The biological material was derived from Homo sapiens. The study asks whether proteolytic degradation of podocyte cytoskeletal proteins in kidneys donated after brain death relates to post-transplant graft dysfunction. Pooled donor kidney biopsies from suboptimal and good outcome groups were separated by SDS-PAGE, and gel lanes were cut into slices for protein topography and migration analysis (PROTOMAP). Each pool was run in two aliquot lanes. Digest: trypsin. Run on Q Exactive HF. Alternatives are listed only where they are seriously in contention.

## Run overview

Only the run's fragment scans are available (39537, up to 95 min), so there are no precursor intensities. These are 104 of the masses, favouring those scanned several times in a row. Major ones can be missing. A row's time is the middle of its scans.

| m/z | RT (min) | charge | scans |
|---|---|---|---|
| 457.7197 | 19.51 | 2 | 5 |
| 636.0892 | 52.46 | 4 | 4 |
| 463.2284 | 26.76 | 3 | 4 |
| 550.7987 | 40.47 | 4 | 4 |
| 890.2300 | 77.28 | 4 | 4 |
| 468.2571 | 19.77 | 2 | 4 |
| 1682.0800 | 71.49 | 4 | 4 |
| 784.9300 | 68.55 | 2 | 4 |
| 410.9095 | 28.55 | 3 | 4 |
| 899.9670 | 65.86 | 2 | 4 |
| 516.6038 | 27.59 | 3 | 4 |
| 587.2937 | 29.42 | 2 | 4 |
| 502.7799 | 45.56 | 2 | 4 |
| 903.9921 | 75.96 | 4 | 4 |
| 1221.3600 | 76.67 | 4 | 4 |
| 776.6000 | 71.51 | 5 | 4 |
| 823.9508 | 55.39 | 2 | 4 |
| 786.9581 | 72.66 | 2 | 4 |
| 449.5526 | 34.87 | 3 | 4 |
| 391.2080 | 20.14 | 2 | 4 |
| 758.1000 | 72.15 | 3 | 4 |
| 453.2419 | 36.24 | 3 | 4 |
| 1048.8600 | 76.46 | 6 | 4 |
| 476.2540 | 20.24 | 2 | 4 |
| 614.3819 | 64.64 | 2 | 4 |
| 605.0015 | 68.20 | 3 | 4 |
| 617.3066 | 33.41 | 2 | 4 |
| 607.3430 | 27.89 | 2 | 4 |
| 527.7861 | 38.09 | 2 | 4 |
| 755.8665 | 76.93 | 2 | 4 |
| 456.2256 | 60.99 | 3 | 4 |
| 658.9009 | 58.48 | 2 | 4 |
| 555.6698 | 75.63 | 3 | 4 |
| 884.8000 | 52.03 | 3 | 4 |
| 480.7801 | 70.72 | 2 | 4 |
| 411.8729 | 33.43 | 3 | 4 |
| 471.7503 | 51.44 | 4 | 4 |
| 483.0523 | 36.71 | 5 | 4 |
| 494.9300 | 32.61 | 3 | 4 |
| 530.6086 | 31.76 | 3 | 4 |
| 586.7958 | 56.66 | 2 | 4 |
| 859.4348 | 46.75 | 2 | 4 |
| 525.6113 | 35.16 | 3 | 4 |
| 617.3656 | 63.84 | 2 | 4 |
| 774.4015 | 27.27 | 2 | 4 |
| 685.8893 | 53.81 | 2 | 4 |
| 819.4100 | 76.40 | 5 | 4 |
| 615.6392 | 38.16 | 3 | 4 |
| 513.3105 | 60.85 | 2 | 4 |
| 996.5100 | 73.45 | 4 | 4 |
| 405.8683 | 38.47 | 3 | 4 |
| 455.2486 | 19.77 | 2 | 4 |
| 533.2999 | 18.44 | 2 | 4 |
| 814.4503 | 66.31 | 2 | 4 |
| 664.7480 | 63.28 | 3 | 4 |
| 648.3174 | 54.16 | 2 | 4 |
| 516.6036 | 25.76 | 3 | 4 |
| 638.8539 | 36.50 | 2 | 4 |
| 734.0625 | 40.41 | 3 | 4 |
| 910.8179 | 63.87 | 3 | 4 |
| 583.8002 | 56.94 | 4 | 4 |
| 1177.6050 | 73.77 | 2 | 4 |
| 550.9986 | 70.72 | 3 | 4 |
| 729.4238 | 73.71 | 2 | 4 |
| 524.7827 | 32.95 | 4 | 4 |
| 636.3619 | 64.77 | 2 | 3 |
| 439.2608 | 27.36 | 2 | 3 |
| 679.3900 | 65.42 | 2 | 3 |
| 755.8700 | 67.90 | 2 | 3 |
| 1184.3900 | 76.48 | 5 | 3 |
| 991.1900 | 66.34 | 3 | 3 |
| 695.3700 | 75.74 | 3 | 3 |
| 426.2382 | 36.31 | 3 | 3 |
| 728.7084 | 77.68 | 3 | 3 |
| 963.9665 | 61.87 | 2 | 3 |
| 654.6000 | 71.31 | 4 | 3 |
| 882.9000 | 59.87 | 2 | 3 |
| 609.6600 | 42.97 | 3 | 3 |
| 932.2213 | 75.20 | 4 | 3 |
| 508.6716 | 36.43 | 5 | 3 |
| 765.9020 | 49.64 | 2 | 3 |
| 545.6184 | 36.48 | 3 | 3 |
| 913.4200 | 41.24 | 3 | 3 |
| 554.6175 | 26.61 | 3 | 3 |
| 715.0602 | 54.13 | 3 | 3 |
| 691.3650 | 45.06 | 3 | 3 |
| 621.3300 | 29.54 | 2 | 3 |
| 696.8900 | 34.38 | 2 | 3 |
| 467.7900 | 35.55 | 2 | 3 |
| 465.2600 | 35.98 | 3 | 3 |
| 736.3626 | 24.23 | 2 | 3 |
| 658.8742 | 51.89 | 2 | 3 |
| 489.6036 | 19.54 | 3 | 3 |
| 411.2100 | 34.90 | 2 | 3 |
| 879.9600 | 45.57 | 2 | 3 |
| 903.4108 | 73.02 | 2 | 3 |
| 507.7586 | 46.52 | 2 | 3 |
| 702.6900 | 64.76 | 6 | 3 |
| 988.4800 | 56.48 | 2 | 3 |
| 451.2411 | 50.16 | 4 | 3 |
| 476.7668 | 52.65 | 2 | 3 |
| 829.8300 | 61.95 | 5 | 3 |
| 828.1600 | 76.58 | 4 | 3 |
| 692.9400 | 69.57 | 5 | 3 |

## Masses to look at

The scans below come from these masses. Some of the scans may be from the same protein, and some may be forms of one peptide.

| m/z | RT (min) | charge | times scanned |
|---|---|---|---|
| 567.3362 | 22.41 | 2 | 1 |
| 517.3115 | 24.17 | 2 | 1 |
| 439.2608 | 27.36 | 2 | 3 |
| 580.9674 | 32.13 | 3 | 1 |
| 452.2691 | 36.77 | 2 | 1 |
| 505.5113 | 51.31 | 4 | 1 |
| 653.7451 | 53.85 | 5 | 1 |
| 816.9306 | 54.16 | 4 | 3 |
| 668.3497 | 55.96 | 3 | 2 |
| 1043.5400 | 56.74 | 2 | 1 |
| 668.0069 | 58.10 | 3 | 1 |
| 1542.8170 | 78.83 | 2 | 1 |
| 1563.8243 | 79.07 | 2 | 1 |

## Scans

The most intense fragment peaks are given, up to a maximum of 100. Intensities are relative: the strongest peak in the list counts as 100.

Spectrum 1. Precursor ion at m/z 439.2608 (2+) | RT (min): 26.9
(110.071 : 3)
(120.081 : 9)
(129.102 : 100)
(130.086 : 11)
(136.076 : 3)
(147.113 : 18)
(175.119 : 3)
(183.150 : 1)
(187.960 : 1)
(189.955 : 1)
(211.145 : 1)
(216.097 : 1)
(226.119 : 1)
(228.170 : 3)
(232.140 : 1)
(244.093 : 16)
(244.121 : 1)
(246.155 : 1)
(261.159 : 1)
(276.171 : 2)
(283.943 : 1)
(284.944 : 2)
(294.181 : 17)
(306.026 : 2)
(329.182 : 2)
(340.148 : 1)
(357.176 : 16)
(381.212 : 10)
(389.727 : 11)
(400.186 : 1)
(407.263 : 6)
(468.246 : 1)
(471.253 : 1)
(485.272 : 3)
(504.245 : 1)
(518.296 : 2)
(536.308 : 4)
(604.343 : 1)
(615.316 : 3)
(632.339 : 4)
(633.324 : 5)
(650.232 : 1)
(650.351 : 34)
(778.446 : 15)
Top hit: VKNELFK, 0.99
Assignments: 120.081 imm F, 129.102 y1-H2O, 130.086 y1-NH3, 147.113 y1, 211.145 b2-NH3, 216.097 int(NE-CO), 228.170 b2, 244.093 int(NE), 261.159 int(LF), 276.171 y2-H2O, 294.181 y2, 357.176 int(NEL), 381.212 y6-NH3^2, 389.727 y6^2, 407.263 y3, 471.253 b4, 485.272 int(KNEL), 504.245 int(NELF), 518.296 y4-H2O, 536.308 y4, 632.339 y5-H2O, 633.324 y5-NH3, 650.351 y5, 778.446 y6

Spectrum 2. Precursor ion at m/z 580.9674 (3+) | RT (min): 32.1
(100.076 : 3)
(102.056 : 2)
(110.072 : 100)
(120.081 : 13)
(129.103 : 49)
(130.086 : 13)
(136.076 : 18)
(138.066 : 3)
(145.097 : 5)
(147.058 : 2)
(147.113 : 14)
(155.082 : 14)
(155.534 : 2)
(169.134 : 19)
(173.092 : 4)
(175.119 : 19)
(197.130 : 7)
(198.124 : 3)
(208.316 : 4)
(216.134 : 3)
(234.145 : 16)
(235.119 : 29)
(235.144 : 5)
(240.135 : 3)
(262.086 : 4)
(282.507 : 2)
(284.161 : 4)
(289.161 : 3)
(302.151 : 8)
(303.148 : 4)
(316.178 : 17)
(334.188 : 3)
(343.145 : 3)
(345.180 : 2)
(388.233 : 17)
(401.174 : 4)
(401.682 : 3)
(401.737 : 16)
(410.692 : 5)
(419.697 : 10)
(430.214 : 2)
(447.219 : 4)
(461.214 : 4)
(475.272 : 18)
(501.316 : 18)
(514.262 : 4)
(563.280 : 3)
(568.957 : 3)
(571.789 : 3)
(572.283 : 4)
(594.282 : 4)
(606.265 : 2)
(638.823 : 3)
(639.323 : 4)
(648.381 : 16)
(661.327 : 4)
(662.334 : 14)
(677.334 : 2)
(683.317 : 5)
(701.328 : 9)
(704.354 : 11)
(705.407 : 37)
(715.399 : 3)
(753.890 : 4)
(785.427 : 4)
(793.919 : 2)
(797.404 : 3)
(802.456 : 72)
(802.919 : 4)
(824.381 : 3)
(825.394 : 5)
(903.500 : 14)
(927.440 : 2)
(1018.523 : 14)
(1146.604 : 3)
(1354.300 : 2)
Top hit: HPVSC(pam)KDTPGFIVNR, 0.75
Assignments: 110.072 imm H, 120.081 imm F, 155.082 int(PG), 169.134 int(PV-CO), 175.119 y1, 197.130 int(PV), 235.119 b2, 262.086 int(SC(pam)), 284.161 int(PVS), 289.161 y2, 302.151 int(PGF), 303.148 int(C(pam)K), 316.178 b3-H2O, 334.188 b3, 388.233 y3, 401.737 y7^2, 410.692 b7-H2O^2, 419.697 b7^2, 461.214 b8-H2O^2, 501.316 y4, 648.381 y5, 677.334 b12^2, 701.328 int(PVSC(pam)KD), 704.354 y12^2, 705.407 y6, 753.890 y13^2, 785.427 y7-NH3, 802.456 y7, 903.500 y8, 1018.523 y9

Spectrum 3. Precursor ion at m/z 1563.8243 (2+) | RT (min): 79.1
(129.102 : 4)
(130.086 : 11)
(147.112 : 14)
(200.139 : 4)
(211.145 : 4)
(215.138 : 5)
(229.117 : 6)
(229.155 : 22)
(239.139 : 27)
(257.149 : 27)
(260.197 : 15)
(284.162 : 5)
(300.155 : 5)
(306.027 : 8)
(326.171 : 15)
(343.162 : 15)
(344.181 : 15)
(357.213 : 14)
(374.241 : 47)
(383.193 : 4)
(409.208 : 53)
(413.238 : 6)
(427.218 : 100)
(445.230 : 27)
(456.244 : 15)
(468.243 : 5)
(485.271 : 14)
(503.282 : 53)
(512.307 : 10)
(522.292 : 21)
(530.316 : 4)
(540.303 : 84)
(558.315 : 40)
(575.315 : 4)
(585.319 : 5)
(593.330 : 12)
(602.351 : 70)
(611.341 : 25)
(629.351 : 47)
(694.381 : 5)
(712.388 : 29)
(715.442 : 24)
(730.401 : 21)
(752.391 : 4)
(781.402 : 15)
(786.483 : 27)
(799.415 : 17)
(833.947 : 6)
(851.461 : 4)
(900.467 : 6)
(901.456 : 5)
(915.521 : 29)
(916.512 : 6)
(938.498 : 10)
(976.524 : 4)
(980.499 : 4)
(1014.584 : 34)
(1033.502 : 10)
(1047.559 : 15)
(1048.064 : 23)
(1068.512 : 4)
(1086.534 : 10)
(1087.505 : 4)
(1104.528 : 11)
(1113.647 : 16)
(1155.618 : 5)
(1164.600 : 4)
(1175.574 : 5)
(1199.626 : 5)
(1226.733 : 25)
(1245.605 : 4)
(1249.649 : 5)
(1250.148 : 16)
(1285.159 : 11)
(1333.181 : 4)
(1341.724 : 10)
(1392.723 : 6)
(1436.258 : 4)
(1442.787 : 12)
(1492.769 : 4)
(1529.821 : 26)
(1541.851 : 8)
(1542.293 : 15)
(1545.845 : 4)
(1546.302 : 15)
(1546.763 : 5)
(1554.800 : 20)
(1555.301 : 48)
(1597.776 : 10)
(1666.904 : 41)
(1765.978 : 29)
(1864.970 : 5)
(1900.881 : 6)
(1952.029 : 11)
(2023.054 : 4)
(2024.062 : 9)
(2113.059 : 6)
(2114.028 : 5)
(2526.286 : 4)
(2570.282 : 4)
Top hit: (ac)-TLSTIATSTDAASVVHSTDLVVEAIVENLK, 0.90
Assignments: 129.102 y1-H2O, 130.086 y1-NH3, 147.112 y1, 215.138 int(TI), 229.117 int(DL), 229.155 a2, 239.139 b2-H2O, 257.149 b2, 260.197 y2, 300.155 int(VEA), 326.171 b3-H2O, 343.162 int(VEN), 344.181 b3, 357.213 y3-NH3, 374.241 y3, 413.238 int(VEAI), 427.218 b4-H2O, 445.230 b4, 456.244 int(IVEN), 485.271 y4-H2O, 503.282 y4, 530.316 a5, 540.303 b5-H2O, 558.315 b5, 585.319 y5-NH3, 602.351 y5, 611.341 b6-H2O, 629.351 b6, 712.388 b7-H2O, 715.442 y6, 730.401 b7, 786.483 y7, 799.415 b16^2, 833.947 y15^2, 900.467 b9-H2O, 915.521 y8, 976.524 y18^2, 1014.584 y9, 1033.502 b10, 1047.559 y20^2, 1048.064 y20^2 iso1, 1086.534 b11-H2O, 1104.528 b11, 1113.647 y10, 1155.618 y22^2, 1175.574 b12, 1226.733 y11, 1249.649 y24^2, 1285.159 y25^2, 1333.181 y26-NH3^2, 1341.724 y26^2, 1442.787 y13, 1529.821 y14, 1554.800 p-H2O^2, 1555.301 p-NH3^2, 1597.776 b16, 1666.904 y15, 1765.978 y16, 1900.881 b19, 2113.059 b21

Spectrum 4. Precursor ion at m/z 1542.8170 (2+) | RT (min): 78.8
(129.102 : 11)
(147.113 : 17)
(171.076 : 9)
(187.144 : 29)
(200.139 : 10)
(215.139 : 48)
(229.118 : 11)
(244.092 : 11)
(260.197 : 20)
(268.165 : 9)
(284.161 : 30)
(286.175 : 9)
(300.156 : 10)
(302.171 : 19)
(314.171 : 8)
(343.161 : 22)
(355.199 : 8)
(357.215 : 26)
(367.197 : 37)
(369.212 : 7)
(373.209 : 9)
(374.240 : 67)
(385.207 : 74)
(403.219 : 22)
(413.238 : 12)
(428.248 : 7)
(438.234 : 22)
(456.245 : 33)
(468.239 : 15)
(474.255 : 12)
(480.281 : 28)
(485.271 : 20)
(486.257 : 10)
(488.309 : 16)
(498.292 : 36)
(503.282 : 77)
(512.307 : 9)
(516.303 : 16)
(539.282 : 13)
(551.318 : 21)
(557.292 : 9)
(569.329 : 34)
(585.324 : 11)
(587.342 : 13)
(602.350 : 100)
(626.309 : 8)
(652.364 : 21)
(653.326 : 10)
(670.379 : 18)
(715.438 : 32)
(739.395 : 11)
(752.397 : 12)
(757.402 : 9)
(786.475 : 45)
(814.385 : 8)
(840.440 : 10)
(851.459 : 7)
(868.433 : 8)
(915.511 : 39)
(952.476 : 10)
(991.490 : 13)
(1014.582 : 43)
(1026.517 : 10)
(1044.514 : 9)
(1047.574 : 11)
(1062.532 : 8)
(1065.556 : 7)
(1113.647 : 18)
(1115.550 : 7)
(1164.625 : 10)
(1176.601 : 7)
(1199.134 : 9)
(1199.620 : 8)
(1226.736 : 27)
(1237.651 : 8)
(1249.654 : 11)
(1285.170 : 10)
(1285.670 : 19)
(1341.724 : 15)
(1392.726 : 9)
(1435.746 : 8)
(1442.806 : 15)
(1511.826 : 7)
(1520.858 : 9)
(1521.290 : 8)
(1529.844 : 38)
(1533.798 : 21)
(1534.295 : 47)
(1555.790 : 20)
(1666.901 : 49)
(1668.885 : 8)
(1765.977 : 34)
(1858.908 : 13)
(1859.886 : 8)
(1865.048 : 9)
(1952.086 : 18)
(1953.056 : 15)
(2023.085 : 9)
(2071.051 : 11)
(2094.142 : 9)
Relative to scan 3, this peptide measures about 42.01 Da lighter. Shared peaks include scan 3's y13, y14, y15, y16, y20^2, y24^2, y25^2 and y26^2. Shifted by that mass: scan 3's b2 to 215.139, b3 to 302.171, b4 to 403.219, b5 to 516.303, b6 to 587.342.
Top hit: TLSTIATSTDAASVVHSTDLVVEAIVENLK, 0.99
Assignments: 129.102 y1-H2O, 147.113 y1, 187.144 a2, 215.139 b2, 229.118 int(DL), 244.092 int(EN), 260.197 y2, 268.165 int(TIA-H2O), 284.161 b3-H2O, 286.175 int(TIA), 300.156 int(VEA), 302.171 b3, 314.171 int(EAI), 343.161 int(VEN), 357.215 y3-NH3, 373.209 int(STIA), 374.240 y3, 385.207 b4-H2O, 403.219 b4, 413.238 int(VEAI), 456.245 int(IVEN), 485.271 y4-H2O, 486.257 y4-NH3, 488.309 a5, 498.292 b5-H2O, 503.282 y4, 516.303 b5, 569.329 b6-H2O, 585.324 y5-NH3, 587.342 b6, 602.350 y5, 670.379 b7-H2O, 715.438 y6, 757.402 b8-H2O, 786.475 y7, 915.511 y8, 991.490 b10, 1014.582 y9, 1044.514 b11-H2O, 1047.574 y20^2, 1062.532 b11, 1113.647 y10, 1115.550 b12-H2O, 1176.601 b24-H2O^2, 1199.134 y23^2, 1226.736 y11, 1249.654 y24^2, 1285.170 y25^2, 1285.670 y25^2 iso1, 1341.724 y26^2, 1435.746 y28^2, 1442.806 y13, 1511.826 y14-H2O, 1529.844 y14, 1533.798 p-H2O^2, 1534.295 p-NH3^2, 1555.790 b16, 1666.901 y15, 1765.977 y16, 1858.908 b19, 1865.048 y17, 1952.086 y18, 2071.051 b21, 2094.142 y20

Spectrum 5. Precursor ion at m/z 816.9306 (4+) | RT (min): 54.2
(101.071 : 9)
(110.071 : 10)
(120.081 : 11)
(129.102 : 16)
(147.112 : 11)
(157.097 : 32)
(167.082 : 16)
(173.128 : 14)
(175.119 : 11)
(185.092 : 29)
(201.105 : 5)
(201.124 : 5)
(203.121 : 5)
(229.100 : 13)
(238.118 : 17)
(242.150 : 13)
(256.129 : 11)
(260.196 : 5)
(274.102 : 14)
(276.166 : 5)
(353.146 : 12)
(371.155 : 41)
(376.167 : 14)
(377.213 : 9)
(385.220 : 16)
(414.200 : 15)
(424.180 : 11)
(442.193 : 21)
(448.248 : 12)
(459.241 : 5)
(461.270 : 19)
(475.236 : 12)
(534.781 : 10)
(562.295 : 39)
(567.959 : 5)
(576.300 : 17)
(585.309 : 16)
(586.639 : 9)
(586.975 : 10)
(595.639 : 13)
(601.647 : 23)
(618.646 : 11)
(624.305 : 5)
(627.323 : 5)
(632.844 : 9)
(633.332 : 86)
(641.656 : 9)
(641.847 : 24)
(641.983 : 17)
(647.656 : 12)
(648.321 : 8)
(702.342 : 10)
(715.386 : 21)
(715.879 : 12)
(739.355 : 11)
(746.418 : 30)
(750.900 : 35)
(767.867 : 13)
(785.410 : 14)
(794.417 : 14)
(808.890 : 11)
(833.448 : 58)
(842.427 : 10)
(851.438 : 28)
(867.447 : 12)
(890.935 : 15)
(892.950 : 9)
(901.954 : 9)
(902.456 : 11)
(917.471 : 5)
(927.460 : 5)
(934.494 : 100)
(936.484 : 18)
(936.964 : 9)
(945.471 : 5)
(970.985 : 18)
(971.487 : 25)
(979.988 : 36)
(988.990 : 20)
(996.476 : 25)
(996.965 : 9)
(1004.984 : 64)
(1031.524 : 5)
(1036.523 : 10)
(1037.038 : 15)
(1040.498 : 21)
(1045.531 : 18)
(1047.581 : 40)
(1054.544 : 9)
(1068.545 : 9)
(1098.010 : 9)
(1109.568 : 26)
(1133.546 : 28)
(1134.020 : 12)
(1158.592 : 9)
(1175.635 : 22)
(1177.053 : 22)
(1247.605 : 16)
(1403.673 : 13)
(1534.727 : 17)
Top hit: RLDKFAAEHTIFASNTSSLQITSIANATTR, 0.99
Assignments: 101.071 imm Q, 110.071 imm H, 120.081 imm F, 173.128 int(SL-CO), 175.119 y1, 201.124 int(SL), 242.150 int(LQ), 276.166 y2, 377.213 y3, 385.220 b3, 448.248 y4, 459.241 y9-NH3^2, 534.781 b9^2, 562.295 y5, 567.959 b15^3, 576.300 b10-H2O^2, 585.309 b10^2, 601.647 b16^3, 632.844 b11-H2O^2, 633.332 y6, 641.847 b11^2, 715.386 b12^2, 746.418 y7, 750.900 b13^2, 785.410 b14-H2O^2, 794.417 b14^2, 833.448 y8, 842.427 b15-H2O^2, 851.438 b15^2, 892.950 b16-H2O^2, 901.954 b16^2, 902.456 b16^2 iso1, 917.471 y9-NH3, 934.494 y9, 936.484 b17-H2O^2, 936.964 b17-NH3^2, 945.471 b17^2, 979.988 b18-H2O^2, 988.990 b18^2, 1036.523 b19-H2O^2, 1037.038 b19-NH3^2, 1045.531 b19^2, 1047.581 y10, 1068.545 b9, 1109.568 b20^2, 1158.592 y11-NH3, 1175.635 y11

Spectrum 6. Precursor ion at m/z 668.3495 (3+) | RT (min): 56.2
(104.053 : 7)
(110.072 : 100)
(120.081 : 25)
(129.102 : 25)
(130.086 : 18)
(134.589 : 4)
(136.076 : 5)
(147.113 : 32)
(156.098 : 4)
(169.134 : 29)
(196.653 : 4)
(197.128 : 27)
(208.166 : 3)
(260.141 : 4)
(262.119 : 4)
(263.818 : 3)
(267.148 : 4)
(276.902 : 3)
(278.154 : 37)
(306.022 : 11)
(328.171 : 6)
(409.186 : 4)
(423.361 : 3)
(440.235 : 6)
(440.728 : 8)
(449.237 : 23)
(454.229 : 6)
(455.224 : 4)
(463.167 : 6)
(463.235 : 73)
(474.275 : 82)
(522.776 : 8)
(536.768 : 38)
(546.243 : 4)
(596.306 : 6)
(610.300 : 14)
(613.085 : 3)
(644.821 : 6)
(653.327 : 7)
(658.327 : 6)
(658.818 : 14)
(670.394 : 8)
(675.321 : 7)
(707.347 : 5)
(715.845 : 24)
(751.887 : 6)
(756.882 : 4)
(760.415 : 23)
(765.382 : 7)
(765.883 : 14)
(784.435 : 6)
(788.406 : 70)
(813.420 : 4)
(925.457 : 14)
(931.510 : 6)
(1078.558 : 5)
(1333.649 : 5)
Top hit: QDRFAGLHFFNPVPVMK, 0.99
Assignments: 104.053 imm M, 110.072 imm H, 120.081 imm F, 129.102 y1-H2O, 130.086 y1-NH3, 147.113 y1, 169.134 int(PV-CO), 197.128 int(PV), 260.141 y2-H2O, 262.119 int(FN), 278.154 y2, 328.171 int(PVM), 409.186 int(FFN), 454.229 b8-H2O^2, 463.235 b8^2, 474.275 y4, 536.768 b9^2, 546.243 int(HFFN), 610.300 b10^2, 658.327 b11-H2O^2, 658.818 b11-NH3^2, 670.394 y6, 675.321 b6, 707.347 b12-NH3^2, 715.845 b12^2, 756.882 b13-NH3^2, 765.382 b13^2, 765.883 b13^2 iso1, 784.435 y7, 788.406 b7, 925.457 b8, 931.510 y8, 1078.558 y9, 1333.649 b11

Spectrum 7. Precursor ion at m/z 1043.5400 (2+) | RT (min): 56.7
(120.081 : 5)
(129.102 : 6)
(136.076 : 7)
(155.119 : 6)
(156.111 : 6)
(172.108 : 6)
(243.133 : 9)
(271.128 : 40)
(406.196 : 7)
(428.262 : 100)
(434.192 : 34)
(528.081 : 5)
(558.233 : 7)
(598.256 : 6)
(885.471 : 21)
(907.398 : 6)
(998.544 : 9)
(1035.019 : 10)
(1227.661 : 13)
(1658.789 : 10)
Top hit: (+26)-KAC(cam)GDSTLTQITAGLDPVGR, 0.30
Assignments: 155.119 b1, 428.262 y4, 558.233 b5, 885.471 y9, 998.544 y10, 1035.019 p-NH3^2, 1227.661 y12, 1658.789 b16

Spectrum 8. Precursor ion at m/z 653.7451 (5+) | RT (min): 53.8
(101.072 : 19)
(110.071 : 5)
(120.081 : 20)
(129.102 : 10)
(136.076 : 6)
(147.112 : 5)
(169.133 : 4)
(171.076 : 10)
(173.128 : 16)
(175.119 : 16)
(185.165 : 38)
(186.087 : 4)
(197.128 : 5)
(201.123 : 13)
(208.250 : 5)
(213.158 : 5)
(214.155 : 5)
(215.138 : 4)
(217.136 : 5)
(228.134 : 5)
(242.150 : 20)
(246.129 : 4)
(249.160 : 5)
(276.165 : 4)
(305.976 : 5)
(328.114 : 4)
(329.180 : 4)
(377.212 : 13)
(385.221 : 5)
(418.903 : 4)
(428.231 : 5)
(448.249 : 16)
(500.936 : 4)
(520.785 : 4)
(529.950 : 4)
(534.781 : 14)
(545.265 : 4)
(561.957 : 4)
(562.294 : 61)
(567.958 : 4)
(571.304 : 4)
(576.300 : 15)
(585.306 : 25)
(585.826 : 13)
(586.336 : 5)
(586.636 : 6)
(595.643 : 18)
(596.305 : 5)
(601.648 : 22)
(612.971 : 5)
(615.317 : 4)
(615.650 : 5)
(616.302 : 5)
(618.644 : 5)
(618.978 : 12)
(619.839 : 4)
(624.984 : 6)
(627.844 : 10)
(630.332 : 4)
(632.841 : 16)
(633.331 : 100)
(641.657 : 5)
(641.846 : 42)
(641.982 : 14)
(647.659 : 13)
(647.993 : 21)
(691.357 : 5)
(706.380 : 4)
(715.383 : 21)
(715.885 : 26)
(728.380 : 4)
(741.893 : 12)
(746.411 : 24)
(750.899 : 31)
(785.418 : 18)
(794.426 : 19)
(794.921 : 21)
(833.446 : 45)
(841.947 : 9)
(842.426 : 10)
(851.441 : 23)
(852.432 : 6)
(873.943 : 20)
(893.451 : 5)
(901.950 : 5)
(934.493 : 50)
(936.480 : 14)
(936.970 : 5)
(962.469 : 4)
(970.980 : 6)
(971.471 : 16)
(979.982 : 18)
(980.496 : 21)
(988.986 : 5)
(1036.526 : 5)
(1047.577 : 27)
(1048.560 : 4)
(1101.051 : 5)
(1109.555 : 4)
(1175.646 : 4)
The same neutral mass as scan 5, in a different charge state and at about the same time. The peaks in common include that scan's y4, y5, y6, y7, y8, y9, y10 and y11.
Top hit: RLDKFAAEHTIFASNTSSLQITSIANATTR, 0.99
Assignments: 101.072 imm Q, 110.071 imm H, 120.081 imm F, 173.128 int(SL-CO), 175.119 y1, 186.087 int(AN), 197.128 int(TI-H2O), 201.123 int(SL), 214.155 int(LQ-CO), 215.138 int(TI), 242.150 int(LQ), 276.165 y2, 329.180 int(SLQ), 377.212 y3, 385.221 b3, 428.231 b11^3, 448.249 y4, 500.936 b13^3, 529.950 b14^3, 534.781 b9^2, 545.265 y5-NH3, 562.294 y5, 567.958 b15^3, 576.300 b10-H2O^2, 585.306 b10^2, 601.648 b16^3, 615.317 y6-H2O, 616.302 y6-NH3, 632.841 b11-H2O^2, 633.331 y6, 641.846 b11^2, 706.380 b12-H2O^2, 715.383 b12^2, 715.885 b12^2 iso1, 741.893 b13-H2O^2, 746.411 y7, 750.899 b13^2, 785.418 b7-NH3, 794.426 b14^2, 794.921 b14^2 iso1, 833.446 y8, 842.426 b15-H2O^2, 851.441 b15^2, 873.943 y17-H2O^2, 893.451 b16-NH3^2, 901.950 b16^2, 934.493 y9, 936.480 b17-H2O^2, 936.970 b17-NH3^2, 979.982 b18-H2O^2, 980.496 b18-NH3^2, 988.986 b18^2, 1036.526 b19-H2O^2, 1047.577 y10, 1048.560 y20^2, 1101.051 b20-NH3^2, 1109.555 b20^2, 1175.646 y11

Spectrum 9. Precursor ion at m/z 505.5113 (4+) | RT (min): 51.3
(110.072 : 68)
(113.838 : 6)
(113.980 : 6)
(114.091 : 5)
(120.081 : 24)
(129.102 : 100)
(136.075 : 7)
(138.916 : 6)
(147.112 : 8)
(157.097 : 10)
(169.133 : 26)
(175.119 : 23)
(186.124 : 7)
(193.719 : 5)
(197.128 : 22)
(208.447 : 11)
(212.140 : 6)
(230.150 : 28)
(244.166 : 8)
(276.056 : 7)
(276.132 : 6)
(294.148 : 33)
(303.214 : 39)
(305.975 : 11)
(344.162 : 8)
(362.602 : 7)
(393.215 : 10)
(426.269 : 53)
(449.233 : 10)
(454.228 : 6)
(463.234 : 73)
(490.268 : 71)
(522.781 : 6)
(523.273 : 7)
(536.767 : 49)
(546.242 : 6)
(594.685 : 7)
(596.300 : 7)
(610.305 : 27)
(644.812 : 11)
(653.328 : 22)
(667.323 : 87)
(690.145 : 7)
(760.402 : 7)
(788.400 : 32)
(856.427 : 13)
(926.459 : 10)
Compared with scan 6, this peptide measures about 15.99 Da heavier. Recurring here: that scan's b7, b8^2, b9^2, b10^2 and y1. Shifted by that mass: that scan's y2 to 294.148, y4 to 490.268.
Top hit: QDRFAGLHFFNPVPVM(ox)K, 0.99
Assignments: 110.072 imm H, 120.081 imm F, 129.102 y1-H2O, 147.112 y1, 169.133 int(PV-CO), 197.128 int(PV), 230.150 y2-CH4SO, 276.132 int(FAG), 294.148 y2, 344.162 int(PVM(ox)), 393.215 y3, 426.269 y4-CH4SO, 454.228 b8-H2O^2, 463.234 b8^2, 490.268 y4, 536.767 b9^2, 546.242 int(HFFN), 610.305 b10^2, 667.323 b11^2, 760.402 a7, 788.400 b7

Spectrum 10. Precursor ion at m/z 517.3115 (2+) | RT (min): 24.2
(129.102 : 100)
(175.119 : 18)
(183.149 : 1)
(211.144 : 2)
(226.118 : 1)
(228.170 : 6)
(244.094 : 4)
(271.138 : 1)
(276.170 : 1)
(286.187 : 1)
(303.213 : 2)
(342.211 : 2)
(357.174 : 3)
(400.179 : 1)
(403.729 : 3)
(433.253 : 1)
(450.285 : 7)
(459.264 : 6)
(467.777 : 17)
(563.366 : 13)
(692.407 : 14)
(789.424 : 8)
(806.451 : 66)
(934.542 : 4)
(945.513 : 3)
Relative to scan 1, this peptide measures about 156.10 Da heavier. The peaks in common include that scan's b2. Shifted by that mass: scan 1's y1 to 303.213 (y2 here), y2 to 450.285 (y3 here), y3 to 563.366 (y4 here), y4 to 692.407 (y5 here), y5 to 806.451 (y6 here).
Top hit: VKNELFKR, 0.99
Assignments: 175.119 y1, 211.144 b2-NH3, 228.170 b2, 244.094 int(NE), 276.170 int(FK), 286.187 y2-NH3, 303.213 y2, 342.211 b3, 357.174 int(NEL), 403.729 y6^2, 433.253 y3-NH3, 450.285 y3, 459.264 y7-NH3^2, 467.777 y7^2, 563.366 y4, 692.407 y5, 789.424 y6-NH3, 806.451 y6, 934.542 y7

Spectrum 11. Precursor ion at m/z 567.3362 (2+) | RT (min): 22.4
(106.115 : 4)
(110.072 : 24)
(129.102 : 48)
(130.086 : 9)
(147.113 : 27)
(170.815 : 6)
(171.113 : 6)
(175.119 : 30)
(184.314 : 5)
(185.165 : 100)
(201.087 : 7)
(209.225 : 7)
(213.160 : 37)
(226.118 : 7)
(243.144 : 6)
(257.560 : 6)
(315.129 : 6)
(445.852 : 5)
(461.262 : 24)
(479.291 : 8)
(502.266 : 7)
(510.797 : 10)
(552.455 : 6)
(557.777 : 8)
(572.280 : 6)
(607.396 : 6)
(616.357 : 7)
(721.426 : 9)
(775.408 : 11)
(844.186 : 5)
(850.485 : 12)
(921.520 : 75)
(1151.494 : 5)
Top hit: LVAENKFGKK, 0.99
Assignments: 129.102 y1-H2O, 130.086 y1-NH3, 147.113 y1, 171.113 int(VA), 185.165 a2, 201.087 int(AE), 213.160 b2, 243.144 int(NK), 315.129 int(AEN), 461.262 y8^2, 479.291 y4, 510.797 y9^2, 607.396 y5, 721.426 y6, 850.485 y7, 921.520 y8

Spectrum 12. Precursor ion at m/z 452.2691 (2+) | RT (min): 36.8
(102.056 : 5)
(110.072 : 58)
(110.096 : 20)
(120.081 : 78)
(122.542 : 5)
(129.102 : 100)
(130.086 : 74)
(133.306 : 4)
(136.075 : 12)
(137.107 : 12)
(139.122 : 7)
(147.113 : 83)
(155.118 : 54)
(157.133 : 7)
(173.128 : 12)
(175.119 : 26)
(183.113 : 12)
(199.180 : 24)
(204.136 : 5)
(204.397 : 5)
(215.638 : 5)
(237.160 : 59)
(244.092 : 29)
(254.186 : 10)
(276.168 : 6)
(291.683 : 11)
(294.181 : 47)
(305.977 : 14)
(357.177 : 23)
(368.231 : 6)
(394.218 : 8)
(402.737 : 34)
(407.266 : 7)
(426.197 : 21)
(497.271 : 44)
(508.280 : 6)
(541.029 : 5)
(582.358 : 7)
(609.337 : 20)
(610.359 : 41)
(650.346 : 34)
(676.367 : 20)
Compared with scan 1, the neutral mass is about 26.02 Da heavier. Recurring here: that scan's y1, y2, y3 and y5. Moved by the same mass: scan 1's b2 to 254.186, b4 to 497.271.
Top hit: (+26)-VKNELFK, 0.90
Assignments: 102.056 imm E, 120.081 imm F, 129.102 y1-H2O, 130.086 y1-NH3, 147.113 y1, 237.160 b2-NH3, 244.092 int(NE), 254.186 b2, 294.181 y2, 357.177 int(NEL), 368.231 b3, 407.266 y3, 497.271 b4, 582.358 a5, 610.359 b5, 650.346 y5

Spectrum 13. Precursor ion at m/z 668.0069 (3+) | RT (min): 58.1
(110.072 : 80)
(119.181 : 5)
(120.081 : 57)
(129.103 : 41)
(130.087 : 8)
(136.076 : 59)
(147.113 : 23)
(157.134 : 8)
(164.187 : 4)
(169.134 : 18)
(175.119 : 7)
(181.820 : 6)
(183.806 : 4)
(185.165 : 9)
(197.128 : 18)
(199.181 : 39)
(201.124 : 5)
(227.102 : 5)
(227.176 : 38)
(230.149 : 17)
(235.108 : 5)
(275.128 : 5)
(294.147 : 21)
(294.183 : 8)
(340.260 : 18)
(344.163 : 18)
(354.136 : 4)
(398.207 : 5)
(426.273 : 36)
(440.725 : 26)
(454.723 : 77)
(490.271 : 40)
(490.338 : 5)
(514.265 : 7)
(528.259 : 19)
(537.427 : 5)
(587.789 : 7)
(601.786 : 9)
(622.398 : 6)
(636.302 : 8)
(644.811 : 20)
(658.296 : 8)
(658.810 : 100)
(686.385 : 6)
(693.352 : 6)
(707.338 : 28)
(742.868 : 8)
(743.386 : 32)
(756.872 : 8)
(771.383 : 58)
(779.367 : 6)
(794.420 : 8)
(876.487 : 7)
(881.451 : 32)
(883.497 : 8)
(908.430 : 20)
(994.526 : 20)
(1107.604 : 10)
Compared with scan 9, the neutral mass is about 17.02 Da lighter. Recurring here: scan 9's y1, y2 and y4. Moved by the same mass, divided by the ion's charge: scan 9's b7 to 771.383, b8^2 to 454.723, b9^2 to 528.259, b10^2 to 601.786, b11^2 to 658.810.
Top hit: (pyro)-QDRFAGLHFFNPVPVM(ox)K, 0.99
Assignments: 110.072 imm H, 120.081 imm F, 129.103 y1-H2O, 130.087 y1-NH3, 147.113 y1, 169.134 int(PV-CO), 197.128 int(PV), 230.149 y2-CH4SO, 294.147 y2, 294.183 int(PVP), 344.163 int(PVM(ox)), 426.273 y4-CH4SO, 454.723 b8^2, 490.271 y4, 528.259 b9^2, 601.786 b10^2, 658.296 b6, 658.810 b11^2, 686.385 y6, 707.338 b12^2, 743.386 a7, 756.872 b13^2, 771.383 b7, 883.497 y8-CH4SO, 908.430 b8

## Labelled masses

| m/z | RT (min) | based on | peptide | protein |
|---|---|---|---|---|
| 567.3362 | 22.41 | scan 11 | LVAENKFGKK | HADH |
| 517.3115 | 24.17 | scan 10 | VKNELFKR | HADH |
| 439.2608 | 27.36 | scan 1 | VKNELFK | HADH |
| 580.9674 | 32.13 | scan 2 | HPVSC(pam)KDTPGFIVNR (uncertain) | HADH, if the peptide is right |
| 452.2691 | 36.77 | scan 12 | (+26)-VKNELFK | HADH |
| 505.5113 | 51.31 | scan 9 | QDRFAGLHFFNPVPVM(ox)K | HADH |
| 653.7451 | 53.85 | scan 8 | RLDKFAAEHTIFASNTSSLQITSIANATTR | HADH |
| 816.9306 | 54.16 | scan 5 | RLDKFAAEHTIFASNTSSLQITSIANATTR | HADH |
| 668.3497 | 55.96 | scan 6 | QDRFAGLHFFNPVPVMK | HADH |
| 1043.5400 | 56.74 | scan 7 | (+26)-KAC(cam)GDSTLTQITAGLDPVGR (only a guess) | GNB2, if the peptide is right |
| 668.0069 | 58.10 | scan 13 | (pyro)-QDRFAGLHFFNPVPVM(ox)K | HADH |
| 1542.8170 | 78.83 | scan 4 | TLSTIATSTDAASVVHSTDLVVEAIVENLK | HADH |
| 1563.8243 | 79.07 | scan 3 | (ac)-TLSTIATSTDAASVVHSTDLVVEAIVENLK | HADH |

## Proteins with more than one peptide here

- Scans 1, 3, 4, 5, 6, 8, 9, 10, 11, 12 and 13: 6 peptides of Hydroxyacyl-coenzyme A dehydrogenase, mitochondrial (HADH, Q16836). These scans cover residues 96-179 and 296-305 of its 314 residues. Scan 2 may belong here too.